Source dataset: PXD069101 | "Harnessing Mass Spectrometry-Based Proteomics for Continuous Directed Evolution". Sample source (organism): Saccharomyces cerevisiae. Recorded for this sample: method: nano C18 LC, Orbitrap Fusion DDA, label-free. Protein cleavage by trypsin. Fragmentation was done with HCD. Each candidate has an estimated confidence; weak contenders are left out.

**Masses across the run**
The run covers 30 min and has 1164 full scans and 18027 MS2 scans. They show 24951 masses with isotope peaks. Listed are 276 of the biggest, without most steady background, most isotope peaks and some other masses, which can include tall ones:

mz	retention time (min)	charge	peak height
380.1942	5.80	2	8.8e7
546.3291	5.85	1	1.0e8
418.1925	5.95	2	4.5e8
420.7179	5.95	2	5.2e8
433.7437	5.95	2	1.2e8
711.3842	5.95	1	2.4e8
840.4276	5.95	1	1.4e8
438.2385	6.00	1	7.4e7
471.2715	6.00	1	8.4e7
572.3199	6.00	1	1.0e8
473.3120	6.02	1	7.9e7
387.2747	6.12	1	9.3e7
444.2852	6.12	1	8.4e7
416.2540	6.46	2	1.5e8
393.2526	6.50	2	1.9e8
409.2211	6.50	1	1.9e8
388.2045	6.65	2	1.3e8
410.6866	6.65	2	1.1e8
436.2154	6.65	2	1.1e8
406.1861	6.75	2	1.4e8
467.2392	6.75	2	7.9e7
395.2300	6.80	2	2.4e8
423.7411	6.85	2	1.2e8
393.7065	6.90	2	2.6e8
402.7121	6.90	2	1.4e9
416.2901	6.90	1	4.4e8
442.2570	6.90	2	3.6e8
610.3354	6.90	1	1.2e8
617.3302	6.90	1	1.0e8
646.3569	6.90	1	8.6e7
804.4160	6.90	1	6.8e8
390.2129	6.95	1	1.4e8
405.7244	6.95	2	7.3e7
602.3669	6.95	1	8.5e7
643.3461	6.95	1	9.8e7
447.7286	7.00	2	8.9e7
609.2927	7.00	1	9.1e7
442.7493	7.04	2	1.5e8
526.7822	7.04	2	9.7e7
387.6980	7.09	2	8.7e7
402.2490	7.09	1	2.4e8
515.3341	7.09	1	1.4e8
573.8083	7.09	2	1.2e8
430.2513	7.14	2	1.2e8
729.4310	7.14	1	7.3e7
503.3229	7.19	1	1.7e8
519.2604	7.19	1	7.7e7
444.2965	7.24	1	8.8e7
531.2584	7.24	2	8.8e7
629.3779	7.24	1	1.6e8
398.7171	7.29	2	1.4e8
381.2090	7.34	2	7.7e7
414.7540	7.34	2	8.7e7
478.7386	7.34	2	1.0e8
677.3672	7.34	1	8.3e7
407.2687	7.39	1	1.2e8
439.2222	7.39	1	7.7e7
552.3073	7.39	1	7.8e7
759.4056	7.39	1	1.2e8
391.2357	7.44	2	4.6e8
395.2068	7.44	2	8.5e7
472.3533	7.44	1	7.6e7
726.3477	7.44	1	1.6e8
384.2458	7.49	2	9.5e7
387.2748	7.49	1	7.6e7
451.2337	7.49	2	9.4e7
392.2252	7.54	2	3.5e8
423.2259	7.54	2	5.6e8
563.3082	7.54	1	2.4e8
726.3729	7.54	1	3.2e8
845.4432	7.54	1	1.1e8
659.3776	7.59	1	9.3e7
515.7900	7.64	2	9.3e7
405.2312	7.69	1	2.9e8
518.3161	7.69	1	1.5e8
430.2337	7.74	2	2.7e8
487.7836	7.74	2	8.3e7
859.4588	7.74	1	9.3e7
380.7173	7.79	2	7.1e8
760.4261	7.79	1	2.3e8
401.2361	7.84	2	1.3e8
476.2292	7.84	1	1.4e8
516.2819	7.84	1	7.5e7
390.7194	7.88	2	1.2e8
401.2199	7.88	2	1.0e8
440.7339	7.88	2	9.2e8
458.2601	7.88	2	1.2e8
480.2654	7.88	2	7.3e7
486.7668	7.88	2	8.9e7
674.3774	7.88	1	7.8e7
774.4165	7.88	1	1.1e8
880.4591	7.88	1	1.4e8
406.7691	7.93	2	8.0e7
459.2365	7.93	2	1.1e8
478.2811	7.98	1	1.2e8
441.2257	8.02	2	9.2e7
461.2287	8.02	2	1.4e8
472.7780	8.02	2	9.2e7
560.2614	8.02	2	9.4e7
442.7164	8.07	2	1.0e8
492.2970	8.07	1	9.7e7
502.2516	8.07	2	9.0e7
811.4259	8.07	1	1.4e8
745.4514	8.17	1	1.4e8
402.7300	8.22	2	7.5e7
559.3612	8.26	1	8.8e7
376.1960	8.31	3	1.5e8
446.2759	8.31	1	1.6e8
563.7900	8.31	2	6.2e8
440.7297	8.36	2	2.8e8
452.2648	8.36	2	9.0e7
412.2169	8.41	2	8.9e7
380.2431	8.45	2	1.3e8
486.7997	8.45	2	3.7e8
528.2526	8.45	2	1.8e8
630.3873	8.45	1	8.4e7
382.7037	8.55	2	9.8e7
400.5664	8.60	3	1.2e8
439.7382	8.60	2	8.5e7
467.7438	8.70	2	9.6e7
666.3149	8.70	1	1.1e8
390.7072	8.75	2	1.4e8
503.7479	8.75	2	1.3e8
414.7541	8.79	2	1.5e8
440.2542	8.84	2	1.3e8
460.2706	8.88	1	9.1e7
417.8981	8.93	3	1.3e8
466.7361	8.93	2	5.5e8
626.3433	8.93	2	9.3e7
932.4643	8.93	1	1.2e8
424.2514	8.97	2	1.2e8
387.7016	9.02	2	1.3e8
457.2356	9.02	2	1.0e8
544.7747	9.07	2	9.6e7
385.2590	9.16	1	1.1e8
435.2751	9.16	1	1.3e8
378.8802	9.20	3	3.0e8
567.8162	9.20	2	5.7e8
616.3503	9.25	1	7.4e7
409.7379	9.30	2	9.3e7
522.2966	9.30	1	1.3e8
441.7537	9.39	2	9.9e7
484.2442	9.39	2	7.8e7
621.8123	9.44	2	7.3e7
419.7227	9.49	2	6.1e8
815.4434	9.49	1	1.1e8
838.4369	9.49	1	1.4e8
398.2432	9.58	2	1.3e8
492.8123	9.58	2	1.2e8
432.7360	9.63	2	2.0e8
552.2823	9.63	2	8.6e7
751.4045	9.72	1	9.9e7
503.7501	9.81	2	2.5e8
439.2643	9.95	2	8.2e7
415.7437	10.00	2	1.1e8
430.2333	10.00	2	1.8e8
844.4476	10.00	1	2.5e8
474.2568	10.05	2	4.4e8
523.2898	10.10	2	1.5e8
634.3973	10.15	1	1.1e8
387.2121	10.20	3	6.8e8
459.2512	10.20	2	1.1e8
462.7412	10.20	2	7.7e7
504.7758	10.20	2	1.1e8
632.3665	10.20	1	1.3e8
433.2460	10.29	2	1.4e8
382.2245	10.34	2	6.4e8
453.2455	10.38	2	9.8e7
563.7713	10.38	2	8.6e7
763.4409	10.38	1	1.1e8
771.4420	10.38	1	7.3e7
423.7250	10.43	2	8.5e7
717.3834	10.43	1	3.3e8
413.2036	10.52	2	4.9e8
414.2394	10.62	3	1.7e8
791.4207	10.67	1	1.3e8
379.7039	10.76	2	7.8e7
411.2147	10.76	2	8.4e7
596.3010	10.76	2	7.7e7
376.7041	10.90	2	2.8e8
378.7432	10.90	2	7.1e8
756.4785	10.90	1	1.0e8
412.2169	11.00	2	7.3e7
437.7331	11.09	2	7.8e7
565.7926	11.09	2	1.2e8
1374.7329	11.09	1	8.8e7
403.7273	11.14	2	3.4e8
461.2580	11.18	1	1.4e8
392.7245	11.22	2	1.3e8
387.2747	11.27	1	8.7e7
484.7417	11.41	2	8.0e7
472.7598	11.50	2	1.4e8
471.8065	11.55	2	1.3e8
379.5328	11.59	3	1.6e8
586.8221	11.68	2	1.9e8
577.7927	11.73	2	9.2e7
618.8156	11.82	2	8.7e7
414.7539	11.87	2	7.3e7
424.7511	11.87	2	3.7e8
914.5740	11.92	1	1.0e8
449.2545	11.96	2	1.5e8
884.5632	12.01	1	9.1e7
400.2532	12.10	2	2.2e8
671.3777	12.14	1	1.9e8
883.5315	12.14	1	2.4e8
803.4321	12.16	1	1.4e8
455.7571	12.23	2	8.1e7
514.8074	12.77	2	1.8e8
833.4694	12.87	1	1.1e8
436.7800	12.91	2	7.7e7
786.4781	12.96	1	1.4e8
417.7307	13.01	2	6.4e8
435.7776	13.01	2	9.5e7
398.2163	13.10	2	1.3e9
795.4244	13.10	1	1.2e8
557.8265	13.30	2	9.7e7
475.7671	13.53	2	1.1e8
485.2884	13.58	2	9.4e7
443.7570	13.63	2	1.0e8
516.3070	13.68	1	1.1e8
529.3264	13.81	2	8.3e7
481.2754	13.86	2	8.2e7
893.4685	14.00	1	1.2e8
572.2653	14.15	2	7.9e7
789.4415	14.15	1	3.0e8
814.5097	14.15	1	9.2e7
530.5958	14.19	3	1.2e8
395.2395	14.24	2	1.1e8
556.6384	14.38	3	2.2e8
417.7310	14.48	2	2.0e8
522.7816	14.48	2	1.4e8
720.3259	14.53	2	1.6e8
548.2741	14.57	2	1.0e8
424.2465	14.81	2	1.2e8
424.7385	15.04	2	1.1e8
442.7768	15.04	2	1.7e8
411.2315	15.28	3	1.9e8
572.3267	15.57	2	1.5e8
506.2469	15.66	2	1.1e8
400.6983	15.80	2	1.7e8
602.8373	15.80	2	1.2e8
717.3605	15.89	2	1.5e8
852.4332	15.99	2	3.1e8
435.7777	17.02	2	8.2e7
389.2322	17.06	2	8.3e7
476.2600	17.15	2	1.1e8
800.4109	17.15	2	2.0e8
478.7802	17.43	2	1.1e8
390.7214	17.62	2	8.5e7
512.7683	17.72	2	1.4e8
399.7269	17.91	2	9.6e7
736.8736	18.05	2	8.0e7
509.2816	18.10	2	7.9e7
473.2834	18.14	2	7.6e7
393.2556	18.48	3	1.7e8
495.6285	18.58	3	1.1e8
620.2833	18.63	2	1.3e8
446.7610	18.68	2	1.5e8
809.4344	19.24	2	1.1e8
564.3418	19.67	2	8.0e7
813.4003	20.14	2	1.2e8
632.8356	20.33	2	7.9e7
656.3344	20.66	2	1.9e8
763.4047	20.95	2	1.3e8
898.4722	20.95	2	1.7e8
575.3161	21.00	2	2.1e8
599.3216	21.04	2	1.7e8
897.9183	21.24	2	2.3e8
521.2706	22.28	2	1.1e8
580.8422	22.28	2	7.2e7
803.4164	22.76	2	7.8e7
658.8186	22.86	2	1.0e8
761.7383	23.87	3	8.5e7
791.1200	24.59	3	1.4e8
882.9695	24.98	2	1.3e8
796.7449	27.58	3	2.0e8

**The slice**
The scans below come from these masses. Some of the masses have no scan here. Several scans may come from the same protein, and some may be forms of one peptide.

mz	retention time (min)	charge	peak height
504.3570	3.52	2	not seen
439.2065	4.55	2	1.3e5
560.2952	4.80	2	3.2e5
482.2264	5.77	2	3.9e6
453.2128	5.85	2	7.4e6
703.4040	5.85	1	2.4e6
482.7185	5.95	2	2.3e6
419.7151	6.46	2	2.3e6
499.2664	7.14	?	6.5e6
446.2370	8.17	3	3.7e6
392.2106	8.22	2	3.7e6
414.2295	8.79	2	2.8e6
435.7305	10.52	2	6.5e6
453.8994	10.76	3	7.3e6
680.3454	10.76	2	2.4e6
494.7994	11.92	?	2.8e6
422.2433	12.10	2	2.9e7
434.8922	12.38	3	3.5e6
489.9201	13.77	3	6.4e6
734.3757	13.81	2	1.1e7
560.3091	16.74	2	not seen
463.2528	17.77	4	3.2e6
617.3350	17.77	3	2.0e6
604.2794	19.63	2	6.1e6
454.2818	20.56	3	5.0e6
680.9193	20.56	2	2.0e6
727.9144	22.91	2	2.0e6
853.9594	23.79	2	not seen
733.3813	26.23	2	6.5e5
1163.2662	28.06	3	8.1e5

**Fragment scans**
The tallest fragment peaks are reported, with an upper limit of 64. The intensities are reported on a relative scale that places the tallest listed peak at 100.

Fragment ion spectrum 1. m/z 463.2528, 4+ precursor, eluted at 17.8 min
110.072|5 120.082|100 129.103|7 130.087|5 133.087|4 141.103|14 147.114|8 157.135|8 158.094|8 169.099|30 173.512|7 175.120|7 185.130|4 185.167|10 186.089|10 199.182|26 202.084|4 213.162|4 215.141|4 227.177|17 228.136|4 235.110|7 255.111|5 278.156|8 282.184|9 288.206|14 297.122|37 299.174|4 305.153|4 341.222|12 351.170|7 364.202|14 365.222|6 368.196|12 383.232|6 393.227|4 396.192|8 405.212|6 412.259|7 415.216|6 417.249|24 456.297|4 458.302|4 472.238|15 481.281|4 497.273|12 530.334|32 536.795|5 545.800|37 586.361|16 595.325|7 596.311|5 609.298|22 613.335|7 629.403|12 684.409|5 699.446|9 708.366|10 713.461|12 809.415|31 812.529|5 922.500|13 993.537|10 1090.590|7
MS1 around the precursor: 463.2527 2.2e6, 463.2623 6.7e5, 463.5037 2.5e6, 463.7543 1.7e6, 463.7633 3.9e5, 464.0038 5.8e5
Fragment ions: 110.072 -> Imm-H; 120.082 -> Imm-F; 129.103 -> y1-18; 130.087 -> y1-17; 141.103 -> PA-28 internal; 147.114 -> y1; 157.135 -> AI-28 internal; 158.094 -> NA-28 internal; 169.099 -> PA internal; 185.130 -> AI internal; 186.089 -> NA internal; 199.182 -> a2; 202.084 -> SN internal; 215.141 -> IT internal; 227.177 -> b2; 228.136 -> LN internal; 278.156 -> y2; 282.184 -> PAI internal; 299.174 -> LNA internal; 305.153 -> y5(2+); 341.222 -> b3; 364.202 -> y10(3+); 383.232 -> PAIT internal; 405.212 -> y7(2+); 412.259 -> b4; 415.216 -> y3; 472.238 -> y4; 481.281 -> b5-18; 497.273 -> y9(2+); 536.795 -> y10-18(2+); 545.800 -> y10(2+); 595.325 -> b6-18; 596.311 -> b6-17; 609.298 -> y5; 613.335 -> b6; 708.366 -> y6; 809.415 -> y7; 922.500 -> y8; 993.537 -> y9; 1090.590 -> y10
Peptide matches:
* LLNASNFPAITVHGHMK (very high)
From: ATP-dependent RNA helicase SUB2 (SUB2, Q07478)

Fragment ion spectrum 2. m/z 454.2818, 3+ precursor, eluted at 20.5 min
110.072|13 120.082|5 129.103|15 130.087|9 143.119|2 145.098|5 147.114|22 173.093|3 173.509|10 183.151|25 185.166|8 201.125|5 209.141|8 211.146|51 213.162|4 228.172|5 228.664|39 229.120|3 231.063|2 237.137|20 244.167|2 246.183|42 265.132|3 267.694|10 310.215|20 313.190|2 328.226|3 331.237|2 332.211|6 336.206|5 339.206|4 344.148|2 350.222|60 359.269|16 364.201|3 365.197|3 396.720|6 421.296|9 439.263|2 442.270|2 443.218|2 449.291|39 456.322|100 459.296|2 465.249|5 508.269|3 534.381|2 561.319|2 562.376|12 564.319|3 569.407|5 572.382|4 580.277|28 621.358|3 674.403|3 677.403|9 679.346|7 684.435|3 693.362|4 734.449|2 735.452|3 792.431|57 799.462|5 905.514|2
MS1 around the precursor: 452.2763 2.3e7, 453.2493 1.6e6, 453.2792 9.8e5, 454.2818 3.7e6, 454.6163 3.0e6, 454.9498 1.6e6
Fragment ions: 110.072 -> Imm-H; 129.103 -> y1-18; 130.087 -> y1-17; 147.114 -> y1; 183.151 -> IP-28 internal; 185.166 -> a2; 201.125 -> ID-28 internal; 209.141 -> VH-28 internal; 211.146 -> IP internal; 213.162 -> b2; 228.172 -> y2-18; 228.664 -> y4(2+); 229.120 -> ID internal; 231.063 -> DD internal; 237.137 -> VH internal; 246.183 -> y2; 310.215 -> PLV internal; 332.211 -> b3-18; 336.206 -> VHV internal; 339.206 -> b6(2+); 344.148 -> IDD internal; 350.222 -> b3; 359.269 -> y3; 396.720 -> b7(2+); 421.296 -> a4; 443.218 -> VIDD internal; 449.291 -> b4; 456.322 -> y4; 465.249 -> HVID internal; 534.381 -> a5; 562.376 -> b5; 569.407 -> y5; 677.403 -> b6; 684.435 -> y6; 792.431 -> b7; 799.462 -> y7; 905.514 -> b8
Peptide matches:
* LVHVIDDIPLVK (very high)
From: Protein ARG5,6, mitochondrial (ARG5,6, Q01217)

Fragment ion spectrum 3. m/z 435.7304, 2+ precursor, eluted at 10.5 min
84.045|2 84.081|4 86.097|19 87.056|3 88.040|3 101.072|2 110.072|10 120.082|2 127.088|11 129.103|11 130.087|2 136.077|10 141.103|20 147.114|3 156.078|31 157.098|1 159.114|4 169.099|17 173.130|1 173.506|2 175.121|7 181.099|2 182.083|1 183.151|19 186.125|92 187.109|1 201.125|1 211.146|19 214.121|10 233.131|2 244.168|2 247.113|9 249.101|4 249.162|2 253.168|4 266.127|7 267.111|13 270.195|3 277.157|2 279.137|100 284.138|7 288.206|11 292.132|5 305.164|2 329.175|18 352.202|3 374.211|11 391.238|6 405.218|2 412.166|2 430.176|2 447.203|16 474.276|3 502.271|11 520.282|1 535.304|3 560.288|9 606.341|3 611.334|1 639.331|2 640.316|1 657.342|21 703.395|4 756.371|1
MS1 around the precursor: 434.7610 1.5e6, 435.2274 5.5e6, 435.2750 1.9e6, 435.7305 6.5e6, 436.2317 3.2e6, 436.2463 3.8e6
Fragment ions: 84.045 -> Imm-Q-17; 86.097 -> Imm-L/I; 87.056 -> a1; 101.072 -> Imm-Q; 110.072 -> Imm-H; 136.077 -> Imm-Y; 156.078 -> y1; 183.151 -> PL-28 internal; 186.125 -> a2; 211.146 -> PL internal; 214.121 -> b2; 249.162 -> LY-28 internal; 266.127 -> y2-18; 267.111 -> y2-17; 277.157 -> LY internal; 284.138 -> y2; 292.132 -> YQ internal; 329.175 -> y5(2+); 374.211 -> PLY internal; 405.218 -> LYQ internal; 430.176 -> y3-17; 447.203 -> y3; 502.271 -> PLYQ internal; 560.288 -> y4; 640.316 -> y5-17; 657.342 -> y5
Peptide matches:
* NVPLYQH (very high)
From: Enolase 2 (ENO2, P00925)

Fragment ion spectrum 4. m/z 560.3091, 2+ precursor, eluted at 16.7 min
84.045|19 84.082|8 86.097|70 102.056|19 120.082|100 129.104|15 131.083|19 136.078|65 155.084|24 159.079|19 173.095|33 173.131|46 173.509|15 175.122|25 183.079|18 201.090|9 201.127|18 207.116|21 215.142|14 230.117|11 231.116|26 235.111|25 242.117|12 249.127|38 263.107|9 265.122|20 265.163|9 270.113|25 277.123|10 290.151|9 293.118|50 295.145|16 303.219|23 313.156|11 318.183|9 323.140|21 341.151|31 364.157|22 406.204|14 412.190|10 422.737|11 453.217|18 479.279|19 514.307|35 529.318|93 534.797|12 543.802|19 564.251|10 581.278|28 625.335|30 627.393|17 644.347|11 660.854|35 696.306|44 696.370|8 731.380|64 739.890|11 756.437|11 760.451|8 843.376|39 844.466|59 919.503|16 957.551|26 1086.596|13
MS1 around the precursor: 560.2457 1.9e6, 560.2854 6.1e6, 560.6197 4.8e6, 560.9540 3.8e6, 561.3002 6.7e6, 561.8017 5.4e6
Fragment ions: 84.045 -> Imm-E-18; 84.082 -> Imm-K-17; 86.097 -> Imm-L/I; 102.056 -> Imm-E; 129.104 -> y1-18; 136.078 -> Imm-Y; 173.131 -> a2; 201.127 -> b2; 318.183 -> y3; 514.307 -> y5; 627.393 -> y6; 756.437 -> y7; 919.503 -> y8
Peptide matches:
* SLYELPVNGK (very high)
From: Pyridoxal 5'-phosphate synthase subunit SNO1 (SNO1, Q03144)

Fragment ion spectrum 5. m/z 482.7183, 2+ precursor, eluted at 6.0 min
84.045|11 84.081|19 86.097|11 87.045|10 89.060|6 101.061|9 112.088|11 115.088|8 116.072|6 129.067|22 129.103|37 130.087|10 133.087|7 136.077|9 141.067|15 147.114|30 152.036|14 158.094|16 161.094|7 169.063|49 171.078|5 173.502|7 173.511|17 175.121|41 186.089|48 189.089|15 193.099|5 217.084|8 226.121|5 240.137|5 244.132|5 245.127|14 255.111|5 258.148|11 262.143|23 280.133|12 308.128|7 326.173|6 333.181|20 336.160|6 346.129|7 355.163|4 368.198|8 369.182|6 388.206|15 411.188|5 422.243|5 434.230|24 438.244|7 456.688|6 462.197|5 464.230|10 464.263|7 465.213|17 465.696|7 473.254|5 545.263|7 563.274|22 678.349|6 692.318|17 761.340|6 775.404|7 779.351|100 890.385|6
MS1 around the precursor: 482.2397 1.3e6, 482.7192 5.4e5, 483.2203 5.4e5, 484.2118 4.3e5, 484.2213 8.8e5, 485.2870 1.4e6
Fragment ions: 84.045 -> Imm-E-18; 84.081 -> Imm-K-17; 129.103 -> y1-18; 130.087 -> y1-17; 147.114 -> y1; 158.094 -> a2; 169.063 -> b2-17; 186.089 -> b2; 189.089 -> SE-28 internal; 217.084 -> SE internal; 244.132 -> y2-18; 245.127 -> a3; 255.111 -> b3-18; 262.143 -> y2; 333.181 -> y3; 346.129 -> SEE internal; 434.230 -> y4; 545.263 -> y5-18; 563.274 -> y5; 692.318 -> y6; 761.340 -> y7-18; 779.351 -> y7; 890.385 -> y8-17
Peptide matches:
* GQSEETADK (very high)
From: Histidine--tRNA ligase, mitochondrial (HTS1, P07263)

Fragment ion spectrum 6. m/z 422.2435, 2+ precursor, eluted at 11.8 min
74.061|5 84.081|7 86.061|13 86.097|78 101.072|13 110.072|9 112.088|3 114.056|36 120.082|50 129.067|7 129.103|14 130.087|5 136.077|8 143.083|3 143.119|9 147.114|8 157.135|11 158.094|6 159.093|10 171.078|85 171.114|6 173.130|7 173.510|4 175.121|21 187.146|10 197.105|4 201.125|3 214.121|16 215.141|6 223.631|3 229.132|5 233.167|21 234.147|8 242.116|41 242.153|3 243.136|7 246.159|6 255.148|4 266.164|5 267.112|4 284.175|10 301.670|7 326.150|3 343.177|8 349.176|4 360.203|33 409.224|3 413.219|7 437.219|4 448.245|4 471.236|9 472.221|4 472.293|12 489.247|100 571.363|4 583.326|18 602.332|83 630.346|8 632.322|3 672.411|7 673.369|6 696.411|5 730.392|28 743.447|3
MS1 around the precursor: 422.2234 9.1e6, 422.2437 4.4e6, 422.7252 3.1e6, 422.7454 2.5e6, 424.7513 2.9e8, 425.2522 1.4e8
Fragment ions: 84.081 -> Imm-K-17; 86.097 -> Imm-L/I; 110.072 -> Imm-H; 120.082 -> Imm-F; 129.103 -> y1-18; 130.087 -> y1-17; 147.114 -> y1; 233.167 -> a2; 266.164 -> y2-18; 284.175 -> y2; 413.219 -> y3; 437.219 -> GLEH internal; 583.326 -> y5; 696.411 -> y6
Peptide matches:
* FLGLEHK (very high)
From: Eukaryotic translation initiation factor 5 (TIF5, P38431)

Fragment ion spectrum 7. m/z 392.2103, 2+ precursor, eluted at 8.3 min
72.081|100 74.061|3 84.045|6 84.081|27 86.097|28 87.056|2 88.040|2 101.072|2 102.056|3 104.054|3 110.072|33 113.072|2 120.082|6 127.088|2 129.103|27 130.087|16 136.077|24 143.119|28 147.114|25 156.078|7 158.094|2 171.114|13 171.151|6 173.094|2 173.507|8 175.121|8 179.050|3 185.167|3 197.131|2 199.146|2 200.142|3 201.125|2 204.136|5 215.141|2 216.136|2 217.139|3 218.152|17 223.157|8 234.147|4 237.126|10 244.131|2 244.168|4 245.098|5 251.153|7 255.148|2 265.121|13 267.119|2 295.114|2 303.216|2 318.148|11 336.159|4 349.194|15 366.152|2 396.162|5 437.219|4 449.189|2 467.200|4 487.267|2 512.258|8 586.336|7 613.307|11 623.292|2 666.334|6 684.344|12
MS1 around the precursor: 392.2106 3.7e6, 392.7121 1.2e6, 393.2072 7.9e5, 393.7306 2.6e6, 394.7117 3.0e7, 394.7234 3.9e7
Fragment ions: 72.081 -> Imm-V; 74.061 -> Imm-T; 84.081 -> Imm-K-17; 104.054 -> Imm-M; 129.103 -> y1-18; 130.087 -> y1-17; 136.077 -> Imm-Y; 143.119 -> a2; 147.114 -> y1; 171.114 -> b2; 173.094 -> AT internal; 200.142 -> y2-18; 201.125 -> y2-17; 218.152 -> y2; 237.126 -> TY-28 internal; 244.168 -> a3; 265.121 -> TY internal; 267.119 -> YM-28 internal; 295.114 -> YM internal; 318.148 -> ATY-18 internal; 336.159 -> ATY internal; 349.194 -> y3; 366.152 -> YMA internal; 396.162 -> TYM internal; 467.200 -> ATYM internal; 512.258 -> y4; 613.307 -> y5; 666.334 -> y6-18; 684.344 -> y6
Peptide matches:
* VATYMAK (very high)
From: Glycerol-3-phosphate dehydrogenase [NAD(+)] 2, mitochondrial (GPD2, P41911)

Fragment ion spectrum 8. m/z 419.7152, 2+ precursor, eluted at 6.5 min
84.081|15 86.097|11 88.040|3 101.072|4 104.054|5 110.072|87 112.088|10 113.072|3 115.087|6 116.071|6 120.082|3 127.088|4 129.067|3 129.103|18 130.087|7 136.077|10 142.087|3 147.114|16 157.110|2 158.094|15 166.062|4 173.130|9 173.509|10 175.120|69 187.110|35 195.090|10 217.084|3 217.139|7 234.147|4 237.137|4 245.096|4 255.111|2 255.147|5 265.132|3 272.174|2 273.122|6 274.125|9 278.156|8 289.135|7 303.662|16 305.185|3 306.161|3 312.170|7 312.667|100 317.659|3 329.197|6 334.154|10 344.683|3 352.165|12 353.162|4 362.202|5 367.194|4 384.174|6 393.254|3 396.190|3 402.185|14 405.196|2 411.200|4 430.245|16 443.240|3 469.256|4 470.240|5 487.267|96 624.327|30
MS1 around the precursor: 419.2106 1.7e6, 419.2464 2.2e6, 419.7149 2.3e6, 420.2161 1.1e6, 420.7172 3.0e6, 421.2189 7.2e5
Fragment ions: 88.040 -> a1; 110.072 -> Imm-H; 112.088 -> Imm-R-17; 157.110 -> y1-18; 158.094 -> y1-17; 175.120 -> y1; 187.110 -> a2; 195.090 -> HG internal; 237.137 -> VH internal; 255.147 -> y2-17; 272.174 -> y2; 303.662 -> y6-18(2+); 312.170 -> y3-17; 312.667 -> y6(2+); 329.197 -> y3; 334.154 -> b3-18; 352.165 -> b3; 353.162 -> HGTG internal; 362.202 -> y7(2+); 411.200 -> precursor-17(2+); 430.245 -> y4; 469.256 -> y5-18; 470.240 -> y5-17; 487.267 -> y5; 624.327 -> y6
Peptide matches:
* DVHGTGPR (very high)
From: Dihydrolipoyllysine-residue acetyltransferase component of pyruvate dehydrogenase complex, mitochondrial (LAT1, P12695)

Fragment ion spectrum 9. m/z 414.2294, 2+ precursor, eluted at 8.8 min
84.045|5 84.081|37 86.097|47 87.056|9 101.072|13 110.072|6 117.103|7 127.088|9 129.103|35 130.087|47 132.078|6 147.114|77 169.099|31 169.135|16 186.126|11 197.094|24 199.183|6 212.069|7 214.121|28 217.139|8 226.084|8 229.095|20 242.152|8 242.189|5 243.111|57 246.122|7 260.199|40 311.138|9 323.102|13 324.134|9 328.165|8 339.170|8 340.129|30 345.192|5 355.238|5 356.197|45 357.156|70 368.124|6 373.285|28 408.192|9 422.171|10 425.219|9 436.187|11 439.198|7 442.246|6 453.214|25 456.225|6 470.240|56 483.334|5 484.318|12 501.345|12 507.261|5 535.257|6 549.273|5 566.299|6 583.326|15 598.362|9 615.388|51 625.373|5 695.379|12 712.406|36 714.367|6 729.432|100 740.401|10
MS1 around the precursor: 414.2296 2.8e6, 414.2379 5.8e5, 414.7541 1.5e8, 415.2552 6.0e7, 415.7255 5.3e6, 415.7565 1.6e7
Fragment ions: 84.081 -> Imm-K-17; 86.097 -> Imm-L/I; 110.072 -> Imm-H; 129.103 -> y1-18; 130.087 -> y1-17; 147.114 -> y1; 217.139 -> a2; 260.199 -> y2; 566.299 -> y5-17; 583.326 -> y5; 714.367 -> y6
Peptide matches:
* LMDAHLK (high)
From: Threonine--tRNA ligase, cytoplasmic (THS1, P04801)

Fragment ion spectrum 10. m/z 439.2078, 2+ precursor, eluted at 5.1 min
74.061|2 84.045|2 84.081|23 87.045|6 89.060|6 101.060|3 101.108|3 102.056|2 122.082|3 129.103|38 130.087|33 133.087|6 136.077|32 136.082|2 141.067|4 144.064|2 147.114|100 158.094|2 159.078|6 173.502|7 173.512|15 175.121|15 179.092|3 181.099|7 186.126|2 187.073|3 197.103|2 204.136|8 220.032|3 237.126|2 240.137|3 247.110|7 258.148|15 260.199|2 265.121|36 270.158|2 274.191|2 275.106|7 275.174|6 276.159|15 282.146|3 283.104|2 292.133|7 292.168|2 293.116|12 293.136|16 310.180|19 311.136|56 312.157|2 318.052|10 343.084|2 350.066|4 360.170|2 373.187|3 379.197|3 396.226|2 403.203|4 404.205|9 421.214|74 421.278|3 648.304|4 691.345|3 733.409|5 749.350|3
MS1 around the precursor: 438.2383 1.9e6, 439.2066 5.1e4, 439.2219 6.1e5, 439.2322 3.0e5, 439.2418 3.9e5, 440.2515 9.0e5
Fragment ions: 74.061 -> Imm-T; 84.045 -> Imm-E-18; 84.081 -> Imm-K-17; 101.108 -> Imm-K; 102.056 -> Imm-E; 129.103 -> y1-18; 130.087 -> y1-17; 147.114 -> y1; 159.078 -> a2; 187.073 -> b2; 258.148 -> y2-17; 275.174 -> y2; 691.345 -> y7
Peptide matches:
* GETSGNGQK (moderate)
From: Histidine biosynthesis trifunctional protein (HIS4, P00815), if the peptide is right

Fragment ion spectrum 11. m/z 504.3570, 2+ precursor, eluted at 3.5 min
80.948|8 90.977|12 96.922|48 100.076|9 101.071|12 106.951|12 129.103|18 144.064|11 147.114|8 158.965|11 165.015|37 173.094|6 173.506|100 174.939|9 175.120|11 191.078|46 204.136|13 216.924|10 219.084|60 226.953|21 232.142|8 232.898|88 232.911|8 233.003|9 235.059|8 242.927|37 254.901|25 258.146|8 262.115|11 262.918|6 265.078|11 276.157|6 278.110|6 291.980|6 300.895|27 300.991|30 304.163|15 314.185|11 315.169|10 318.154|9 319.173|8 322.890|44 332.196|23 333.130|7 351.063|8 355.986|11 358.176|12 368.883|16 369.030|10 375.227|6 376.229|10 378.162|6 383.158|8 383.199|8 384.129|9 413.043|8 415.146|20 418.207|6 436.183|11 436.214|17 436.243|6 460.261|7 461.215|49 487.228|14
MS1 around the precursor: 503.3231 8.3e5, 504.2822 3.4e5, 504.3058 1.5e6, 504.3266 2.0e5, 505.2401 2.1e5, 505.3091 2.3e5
Fragment ions: none made
Peptide matches: no peptide assigned

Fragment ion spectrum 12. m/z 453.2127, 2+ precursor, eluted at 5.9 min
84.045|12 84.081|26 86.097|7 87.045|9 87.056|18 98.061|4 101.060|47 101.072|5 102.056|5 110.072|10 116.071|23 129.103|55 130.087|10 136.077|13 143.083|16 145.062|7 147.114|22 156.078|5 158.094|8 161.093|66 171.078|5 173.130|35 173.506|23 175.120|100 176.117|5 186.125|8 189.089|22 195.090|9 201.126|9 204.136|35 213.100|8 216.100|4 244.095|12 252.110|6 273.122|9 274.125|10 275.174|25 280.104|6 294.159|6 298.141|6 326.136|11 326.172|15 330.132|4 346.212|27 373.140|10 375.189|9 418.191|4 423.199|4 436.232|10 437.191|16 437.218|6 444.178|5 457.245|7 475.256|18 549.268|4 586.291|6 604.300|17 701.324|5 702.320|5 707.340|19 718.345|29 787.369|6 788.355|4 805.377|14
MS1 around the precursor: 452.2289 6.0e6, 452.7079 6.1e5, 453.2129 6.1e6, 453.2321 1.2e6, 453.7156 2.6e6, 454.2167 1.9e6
Fragment ions: none made
Peptide matches: unidentified

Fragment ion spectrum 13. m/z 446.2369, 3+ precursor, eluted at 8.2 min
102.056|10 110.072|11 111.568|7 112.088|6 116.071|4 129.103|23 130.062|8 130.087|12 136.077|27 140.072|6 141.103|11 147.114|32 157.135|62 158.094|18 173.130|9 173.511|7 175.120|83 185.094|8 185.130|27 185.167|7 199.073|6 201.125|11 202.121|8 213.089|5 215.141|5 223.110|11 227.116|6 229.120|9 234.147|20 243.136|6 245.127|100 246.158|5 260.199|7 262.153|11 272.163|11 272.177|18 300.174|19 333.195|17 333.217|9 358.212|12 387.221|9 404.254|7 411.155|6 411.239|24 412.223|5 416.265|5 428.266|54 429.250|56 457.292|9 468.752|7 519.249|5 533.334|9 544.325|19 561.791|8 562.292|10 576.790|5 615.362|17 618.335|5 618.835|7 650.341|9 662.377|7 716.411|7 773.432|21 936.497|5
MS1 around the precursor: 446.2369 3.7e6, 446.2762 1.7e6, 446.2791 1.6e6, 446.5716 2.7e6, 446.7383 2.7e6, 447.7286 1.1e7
Fragment ions: 102.056 -> Imm-E; 112.088 -> Imm-R-17; 136.077 -> Imm-Y; 157.135 -> a2; 158.094 -> y1-17; 175.120 -> y1; 185.130 -> b2; 272.177 -> y2; 387.221 -> y8(2+); 457.292 -> y4; 468.752 -> y9(2+); 544.325 -> y5; 576.790 -> y11(2+); 615.362 -> y6; 716.411 -> y7; 773.432 -> y8; 936.497 -> y9
Peptide matches:
* AIESYGTASGKPR (very high)
From: Peptidyl-prolyl cis-trans isomerase C, mitochondrial (CPR3, P25719)

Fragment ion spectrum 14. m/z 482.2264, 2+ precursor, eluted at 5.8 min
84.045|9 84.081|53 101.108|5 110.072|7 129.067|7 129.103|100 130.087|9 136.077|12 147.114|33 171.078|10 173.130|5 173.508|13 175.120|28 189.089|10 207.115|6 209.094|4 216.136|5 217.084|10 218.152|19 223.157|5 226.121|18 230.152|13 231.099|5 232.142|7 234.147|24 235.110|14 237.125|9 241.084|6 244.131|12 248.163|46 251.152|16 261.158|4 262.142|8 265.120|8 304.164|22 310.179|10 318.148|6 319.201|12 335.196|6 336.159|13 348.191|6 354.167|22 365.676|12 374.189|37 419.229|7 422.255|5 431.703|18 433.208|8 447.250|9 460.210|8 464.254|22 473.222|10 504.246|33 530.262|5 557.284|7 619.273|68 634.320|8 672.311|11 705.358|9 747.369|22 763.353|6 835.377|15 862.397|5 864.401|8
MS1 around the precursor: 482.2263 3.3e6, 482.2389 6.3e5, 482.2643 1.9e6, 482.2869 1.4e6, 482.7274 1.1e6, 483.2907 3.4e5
Fragment ions: 84.045 -> Imm-E-18; 84.081 -> Imm-K-17; 101.108 -> Imm-K; 175.120 -> y1; 189.089 -> a2; 217.084 -> b2; 304.164 -> y2; 365.676 -> y6-17(2+); 374.189 -> y6(2+); 431.703 -> y7(2+); 433.208 -> y3; 460.210 -> b4; 473.222 -> precursor-18(2+); 504.246 -> y4; 619.273 -> y5; 747.369 -> y6; 862.397 -> y7
Peptide matches:
* TDKDAEER (very high)
From: Sterol 24-C-methyltransferase ERG6 (ERG6, P25087)

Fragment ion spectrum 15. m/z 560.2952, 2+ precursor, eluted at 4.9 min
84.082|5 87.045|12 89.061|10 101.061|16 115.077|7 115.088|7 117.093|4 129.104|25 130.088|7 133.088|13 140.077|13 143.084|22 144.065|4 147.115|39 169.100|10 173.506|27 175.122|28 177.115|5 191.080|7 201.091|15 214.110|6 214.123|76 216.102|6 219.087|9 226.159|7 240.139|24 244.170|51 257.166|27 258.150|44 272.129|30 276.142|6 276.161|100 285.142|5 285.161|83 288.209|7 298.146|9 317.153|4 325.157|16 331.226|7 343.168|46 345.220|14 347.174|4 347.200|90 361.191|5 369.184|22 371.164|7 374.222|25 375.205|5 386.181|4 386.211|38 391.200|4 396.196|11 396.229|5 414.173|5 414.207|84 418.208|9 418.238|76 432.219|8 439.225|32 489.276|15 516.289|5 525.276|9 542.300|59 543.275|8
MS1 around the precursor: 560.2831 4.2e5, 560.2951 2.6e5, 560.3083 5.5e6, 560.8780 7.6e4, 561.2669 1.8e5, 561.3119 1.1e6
Fragment ions: none made
Peptide matches: unidentified

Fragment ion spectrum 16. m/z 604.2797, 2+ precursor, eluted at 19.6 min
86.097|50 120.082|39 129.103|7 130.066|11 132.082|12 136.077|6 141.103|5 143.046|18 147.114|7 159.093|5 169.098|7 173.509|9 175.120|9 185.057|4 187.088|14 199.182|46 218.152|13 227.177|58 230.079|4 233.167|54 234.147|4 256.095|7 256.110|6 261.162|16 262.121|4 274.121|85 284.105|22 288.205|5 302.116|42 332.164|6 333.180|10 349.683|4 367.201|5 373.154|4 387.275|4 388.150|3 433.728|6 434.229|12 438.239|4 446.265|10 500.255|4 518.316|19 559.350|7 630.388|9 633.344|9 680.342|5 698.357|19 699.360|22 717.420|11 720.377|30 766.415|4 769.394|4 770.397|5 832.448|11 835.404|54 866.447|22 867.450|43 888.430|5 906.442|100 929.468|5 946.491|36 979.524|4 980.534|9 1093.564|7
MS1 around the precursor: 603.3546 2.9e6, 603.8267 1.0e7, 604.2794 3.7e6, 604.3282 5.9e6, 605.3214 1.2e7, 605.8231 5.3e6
Fragment ions: 86.097 -> Imm-L/I; 159.093 -> Imm-W; 175.120 -> y1; 274.121 -> a2; 284.105 -> b2-18; 288.205 -> y2; 302.116 -> b2; 373.154 -> b3; 387.275 -> y3; 518.316 -> y4; 633.344 -> y5; 720.377 -> y6; 835.404 -> y7; 888.430 -> y8-18; 906.442 -> y8
Peptide matches:
* DWADSDMVIR (very high)
From: Histidine--tRNA ligase, mitochondrial (HTS1, P07263)

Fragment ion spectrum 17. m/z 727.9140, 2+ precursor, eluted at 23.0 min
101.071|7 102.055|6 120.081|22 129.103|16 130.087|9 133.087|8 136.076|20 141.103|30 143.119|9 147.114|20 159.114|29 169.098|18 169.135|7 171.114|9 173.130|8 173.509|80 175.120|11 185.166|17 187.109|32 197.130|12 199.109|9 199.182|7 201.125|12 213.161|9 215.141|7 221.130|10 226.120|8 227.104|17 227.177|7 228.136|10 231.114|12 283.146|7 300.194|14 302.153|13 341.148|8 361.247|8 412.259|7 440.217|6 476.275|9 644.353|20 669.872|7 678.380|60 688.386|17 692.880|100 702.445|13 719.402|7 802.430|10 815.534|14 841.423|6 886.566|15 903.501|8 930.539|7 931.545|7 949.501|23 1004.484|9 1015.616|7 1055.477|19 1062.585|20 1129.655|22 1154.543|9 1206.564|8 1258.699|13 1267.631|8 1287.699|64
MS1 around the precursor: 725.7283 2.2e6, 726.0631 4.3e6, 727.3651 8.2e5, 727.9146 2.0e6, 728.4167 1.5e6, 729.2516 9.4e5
Fragment ions: 102.055 -> Imm-E; 129.103 -> y1-18; 130.087 -> y1-17; 147.114 -> y1; 169.135 -> a2; 197.130 -> b2; 341.148 -> PEN internal; 361.247 -> y3; 440.217 -> b4; 476.275 -> y4; 669.872 -> y12-17(2+); 678.380 -> y12(2+); 702.445 -> y6; 719.402 -> precursor-17(2+); 815.534 -> y7; 886.566 -> y8; 1015.616 -> y9; 1129.655 -> y10; 1258.699 -> y11
Peptide matches:
* VPENEAILLDTLK (very high)
From: Saccharolysin (PRD1, P25375)

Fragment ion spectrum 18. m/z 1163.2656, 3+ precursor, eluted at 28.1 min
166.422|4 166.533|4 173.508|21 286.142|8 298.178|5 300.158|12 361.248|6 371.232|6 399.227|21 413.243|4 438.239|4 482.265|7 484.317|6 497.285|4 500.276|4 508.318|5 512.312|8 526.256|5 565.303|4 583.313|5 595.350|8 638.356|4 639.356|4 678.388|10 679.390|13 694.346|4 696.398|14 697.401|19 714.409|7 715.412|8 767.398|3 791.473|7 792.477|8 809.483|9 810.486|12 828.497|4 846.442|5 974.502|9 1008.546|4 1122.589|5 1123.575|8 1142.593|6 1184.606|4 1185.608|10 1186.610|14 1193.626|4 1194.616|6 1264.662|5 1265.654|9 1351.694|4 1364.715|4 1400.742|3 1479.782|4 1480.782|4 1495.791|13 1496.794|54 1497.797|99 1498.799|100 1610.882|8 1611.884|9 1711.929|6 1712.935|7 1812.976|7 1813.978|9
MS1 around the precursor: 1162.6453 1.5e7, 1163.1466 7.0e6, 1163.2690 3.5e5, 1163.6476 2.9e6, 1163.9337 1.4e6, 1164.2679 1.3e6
Fragment ions: 361.248 -> y3; 508.318 -> y4; 846.442 -> b7; 974.502 -> b8; 1008.546 -> y9; 1122.589 -> y10; 1142.593 -> b10; 1193.626 -> y11; 1264.662 -> y12
Peptide matches:
* FIELSQQQPAPVEAEITGGEVAANGDNTLFTIK (high)
From: Actin-related protein 2/3 complex subunit 2 (ARC35, P53731)

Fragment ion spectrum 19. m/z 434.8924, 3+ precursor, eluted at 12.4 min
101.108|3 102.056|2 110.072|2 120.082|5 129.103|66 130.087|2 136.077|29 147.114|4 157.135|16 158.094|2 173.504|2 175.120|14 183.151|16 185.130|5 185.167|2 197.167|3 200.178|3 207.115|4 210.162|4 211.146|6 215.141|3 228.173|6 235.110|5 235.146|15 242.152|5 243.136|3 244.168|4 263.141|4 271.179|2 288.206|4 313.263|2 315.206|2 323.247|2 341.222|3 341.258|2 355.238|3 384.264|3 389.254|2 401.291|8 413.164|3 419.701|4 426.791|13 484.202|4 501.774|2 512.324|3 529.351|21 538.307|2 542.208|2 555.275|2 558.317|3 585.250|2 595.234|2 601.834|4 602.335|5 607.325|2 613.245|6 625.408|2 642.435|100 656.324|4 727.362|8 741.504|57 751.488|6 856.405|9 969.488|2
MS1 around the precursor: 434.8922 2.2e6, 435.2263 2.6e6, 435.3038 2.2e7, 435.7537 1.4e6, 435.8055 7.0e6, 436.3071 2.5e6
Fragment ions: 101.108 -> Imm-K; 102.056 -> Imm-E; 110.072 -> Imm-H; 129.103 -> y1-18; 130.087 -> y1-17; 136.077 -> Imm-Y; 147.114 -> y1; 235.146 -> a2; 244.168 -> y2; 263.141 -> b2; 315.206 -> y3; 419.701 -> y8-18(2+); 555.275 -> y5; 656.324 -> y6; 727.362 -> y7; 856.405 -> y8; 969.488 -> y9
Peptide matches:
* VYAIEATCHAPK (very high)
From: Sterol 24-C-methyltransferase ERG6 (ERG6, P25087)

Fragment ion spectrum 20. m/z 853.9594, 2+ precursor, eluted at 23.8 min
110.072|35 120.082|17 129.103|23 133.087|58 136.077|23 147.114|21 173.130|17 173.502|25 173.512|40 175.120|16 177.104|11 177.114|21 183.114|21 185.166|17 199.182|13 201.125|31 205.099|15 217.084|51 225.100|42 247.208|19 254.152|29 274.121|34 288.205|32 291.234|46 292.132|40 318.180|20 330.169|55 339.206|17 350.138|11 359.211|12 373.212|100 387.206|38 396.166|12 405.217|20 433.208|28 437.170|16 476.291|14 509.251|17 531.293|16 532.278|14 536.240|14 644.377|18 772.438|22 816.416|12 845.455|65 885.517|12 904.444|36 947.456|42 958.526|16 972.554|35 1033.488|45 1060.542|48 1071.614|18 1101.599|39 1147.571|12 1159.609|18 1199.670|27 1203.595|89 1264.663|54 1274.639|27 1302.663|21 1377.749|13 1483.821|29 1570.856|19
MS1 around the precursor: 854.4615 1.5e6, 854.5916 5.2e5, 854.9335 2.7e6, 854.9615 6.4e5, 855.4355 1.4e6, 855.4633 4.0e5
Fragment ions: 136.077 -> Imm-Y; 175.120 -> y1; 217.084 -> b2; 288.205 -> y2; 330.169 -> b3; 531.293 -> y4; 644.377 -> y5; 772.438 -> y6; 885.517 -> y7; 972.554 -> y8; 1101.599 -> y9; 1264.663 -> y10; 1377.749 -> y11
Peptide matches:
* SEIIYESLQIQDIR (very high)
From: Protein ARG5,6, mitochondrial (ARG5,6, Q01217)
Further peaks fit a co-eluting peptide: ISAYDVIMENSIPEK, charge 2, m/z 854.93; its peaks: 147.114 -> y1; 201.125 -> b2; 373.212 -> y3; 816.416 -> y7; 947.456 -> y8; 1060.542 -> y9; 1159.609 -> y10; 1274.639 -> y11

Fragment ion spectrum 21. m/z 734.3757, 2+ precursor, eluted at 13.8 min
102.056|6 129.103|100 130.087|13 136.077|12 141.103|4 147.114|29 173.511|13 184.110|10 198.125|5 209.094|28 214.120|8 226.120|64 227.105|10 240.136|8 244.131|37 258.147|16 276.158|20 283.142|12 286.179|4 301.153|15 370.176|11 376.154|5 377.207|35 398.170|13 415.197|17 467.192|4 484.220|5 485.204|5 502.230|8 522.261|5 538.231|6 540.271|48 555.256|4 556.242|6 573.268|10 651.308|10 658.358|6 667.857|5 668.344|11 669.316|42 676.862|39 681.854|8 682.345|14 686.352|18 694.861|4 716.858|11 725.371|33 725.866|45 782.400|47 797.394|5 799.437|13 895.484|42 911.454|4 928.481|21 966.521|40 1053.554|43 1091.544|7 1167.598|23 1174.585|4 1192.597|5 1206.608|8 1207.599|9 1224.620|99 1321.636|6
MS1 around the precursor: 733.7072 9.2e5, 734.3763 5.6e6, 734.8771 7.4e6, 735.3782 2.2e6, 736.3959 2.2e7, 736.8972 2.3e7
Fragment ions: 102.056 -> Imm-E; 129.103 -> y1-18; 130.087 -> y1-17; 136.077 -> Imm-Y; 147.114 -> y1; 226.120 -> b2-18; 227.105 -> b2-17; 244.131 -> b2; 258.147 -> y2-18; 276.158 -> y2; 283.142 -> b3-18; 301.153 -> b3; 377.207 -> y3; 398.170 -> b4-17; 415.197 -> b4; 484.220 -> b5-18; 485.204 -> b5-17; 502.230 -> b5; 522.261 -> y4-18; 540.271 -> y4; 555.256 -> b6-18; 556.242 -> b6-17; 573.268 -> b6; 651.308 -> y5-18; 658.358 -> a7; 667.857 -> y12-18(2+); 668.344 -> b7-18; 669.316 -> y5; 676.862 -> y12(2+); 686.352 -> b7; 725.371 -> precursor-18(2+); 725.866 -> precursor-17(2+); 782.400 -> y6; 799.437 -> b8; 895.484 -> y7; 911.454 -> b9-17; 928.481 -> b9; 966.521 -> y8; 1053.554 -> y9; 1091.544 -> b10; 1167.598 -> y10; 1174.585 -> b11-18; 1192.597 -> b11; 1206.608 -> y11-18; 1207.599 -> y11-17; 1224.620 -> y11; 1321.636 -> b12
Peptide matches:
* DKGNSALLEYTEK (very high)
From: Histidine biosynthesis trifunctional protein (HIS4, P00815)

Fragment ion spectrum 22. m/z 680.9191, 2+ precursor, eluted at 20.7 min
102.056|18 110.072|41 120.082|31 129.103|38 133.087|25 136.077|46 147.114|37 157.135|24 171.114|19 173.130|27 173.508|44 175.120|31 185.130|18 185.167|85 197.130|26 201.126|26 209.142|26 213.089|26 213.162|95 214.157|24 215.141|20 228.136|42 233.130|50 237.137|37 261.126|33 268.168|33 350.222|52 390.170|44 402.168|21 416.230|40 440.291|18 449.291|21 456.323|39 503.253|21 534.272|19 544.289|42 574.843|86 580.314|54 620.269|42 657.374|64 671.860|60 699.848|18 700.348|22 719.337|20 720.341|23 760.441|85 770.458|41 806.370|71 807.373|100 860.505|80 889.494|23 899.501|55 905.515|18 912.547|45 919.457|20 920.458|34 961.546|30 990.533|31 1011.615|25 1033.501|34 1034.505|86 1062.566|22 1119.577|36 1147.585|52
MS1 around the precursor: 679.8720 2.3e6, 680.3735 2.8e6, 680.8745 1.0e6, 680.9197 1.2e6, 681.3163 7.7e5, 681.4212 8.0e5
Same neutral mass as scan 2, at another charge and at about the same time. The peaks in common include scan 2's b2, b3, b4, b8, y1 and y4.
Fragment ions: 110.072 -> Imm-H; 129.103 -> y1-18; 147.114 -> y1; 185.167 -> a2; 213.162 -> b2; 350.222 -> b3; 449.291 -> b4; 456.323 -> y4; 574.843 -> y10(2+); 905.515 -> b8; 912.547 -> y8; 1011.615 -> y9
Peptide matches:
* LVHVIDDIPLVK (high)
From: Protein ARG5,6, mitochondrial (ARG5,6, Q01217)

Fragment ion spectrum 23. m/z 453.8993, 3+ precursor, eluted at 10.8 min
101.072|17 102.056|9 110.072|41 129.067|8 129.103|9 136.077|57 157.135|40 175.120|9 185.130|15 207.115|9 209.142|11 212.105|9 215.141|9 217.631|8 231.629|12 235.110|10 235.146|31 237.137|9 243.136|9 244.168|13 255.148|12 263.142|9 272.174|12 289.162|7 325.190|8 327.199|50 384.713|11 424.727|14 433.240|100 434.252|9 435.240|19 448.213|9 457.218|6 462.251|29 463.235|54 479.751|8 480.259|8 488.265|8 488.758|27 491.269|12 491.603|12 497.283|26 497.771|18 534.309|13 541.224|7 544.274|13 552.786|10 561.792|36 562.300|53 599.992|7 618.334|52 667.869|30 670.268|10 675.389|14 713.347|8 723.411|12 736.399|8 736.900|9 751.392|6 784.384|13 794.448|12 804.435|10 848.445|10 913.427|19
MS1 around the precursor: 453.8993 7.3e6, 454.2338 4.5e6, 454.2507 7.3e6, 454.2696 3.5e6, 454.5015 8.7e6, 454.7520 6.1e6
Relative to scan 19, the neutral mass is about 57.02 Da heavier. Recurring here: scan 19's b2 and y2. Shifted by that mass: that scan's y6 to 713.347, y7 to 784.384, y8 to 913.427.
Fragment ions: 102.056 -> Imm-E; 110.072 -> Imm-H; 129.103 -> y1-18; 136.077 -> Imm-Y; 235.146 -> a2; 244.168 -> y2; 263.142 -> b2; 434.252 -> y4-18; 435.240 -> y4-17; 448.213 -> y8-18(2+); 457.218 -> y8(2+); 713.347 -> y6; 784.384 -> y7; 913.427 -> y8
Peptide matches:
* VYAIEATC[Carbamidomethyl]HAPK (high)
From: Sterol 24-C-methyltransferase ERG6 (ERG6, P25087)

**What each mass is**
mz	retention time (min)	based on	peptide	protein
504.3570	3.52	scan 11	not assigned	-
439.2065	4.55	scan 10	GETSGNGQK (uncertain)	HIS4, if the peptide is right
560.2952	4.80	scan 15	not assigned	-
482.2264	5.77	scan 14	TDKDAEER	ERG6
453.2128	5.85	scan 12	not assigned	-
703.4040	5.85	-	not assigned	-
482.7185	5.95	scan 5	GQSEETADK	HTS1
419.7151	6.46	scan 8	DVHGTGPR	LAT1
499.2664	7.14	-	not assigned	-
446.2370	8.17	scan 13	AIESYGTASGKPR	CPR3
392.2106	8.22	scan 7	VATYMAK	GPD2
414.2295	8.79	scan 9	LMDAHLK	THS1
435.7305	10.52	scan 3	NVPLYQH	ENO2
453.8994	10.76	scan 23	VYAIEATC[Carbamidomethyl]HAPK	ERG6
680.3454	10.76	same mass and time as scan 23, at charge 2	VYAIEATC[Carbamidomethyl]HAPK	ERG6
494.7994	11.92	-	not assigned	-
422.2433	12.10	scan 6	FLGLEHK	TIF5
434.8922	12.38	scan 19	VYAIEATCHAPK	ERG6
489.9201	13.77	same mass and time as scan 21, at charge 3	DKGNSALLEYTEK	HIS4
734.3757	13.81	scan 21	DKGNSALLEYTEK	HIS4
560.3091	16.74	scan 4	SLYELPVNGK	SNO1
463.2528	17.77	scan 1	LLNASNFPAITVHGHMK	SUB2
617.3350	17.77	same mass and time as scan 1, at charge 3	LLNASNFPAITVHGHMK	SUB2
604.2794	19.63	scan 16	DWADSDMVIR	HTS1
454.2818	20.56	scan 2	LVHVIDDIPLVK	ARG5,6
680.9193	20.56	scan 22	LVHVIDDIPLVK	ARG5,6
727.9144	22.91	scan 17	VPENEAILLDTLK	PRD1
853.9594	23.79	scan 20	SEIIYESLQIQDIR	ARG5,6
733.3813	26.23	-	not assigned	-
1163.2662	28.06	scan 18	FIELSQQQPAPVEAEITGGEVAANGDNTLFTIK	ARC35

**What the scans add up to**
- Scans 2, 20 and 22: 2 peptides of Protein ARG5,6, mitochondrial (ARG5,6, Q01217). These scans cover residues 587-600 and 789-800 of its 863 residues.
- Scans 5 and 16: 2 peptides of Histidine--tRNA ligase, mitochondrial (HTS1, P07263). These scans cover residues 63-72 and 257-265 of its 546 residues.
- Scans 14, 19 and 23: 2 peptides of Sterol 24-C-methyltransferase ERG6 (ERG6, P25087). These scans cover residues 54-61 and 191-202 of its 383 residues.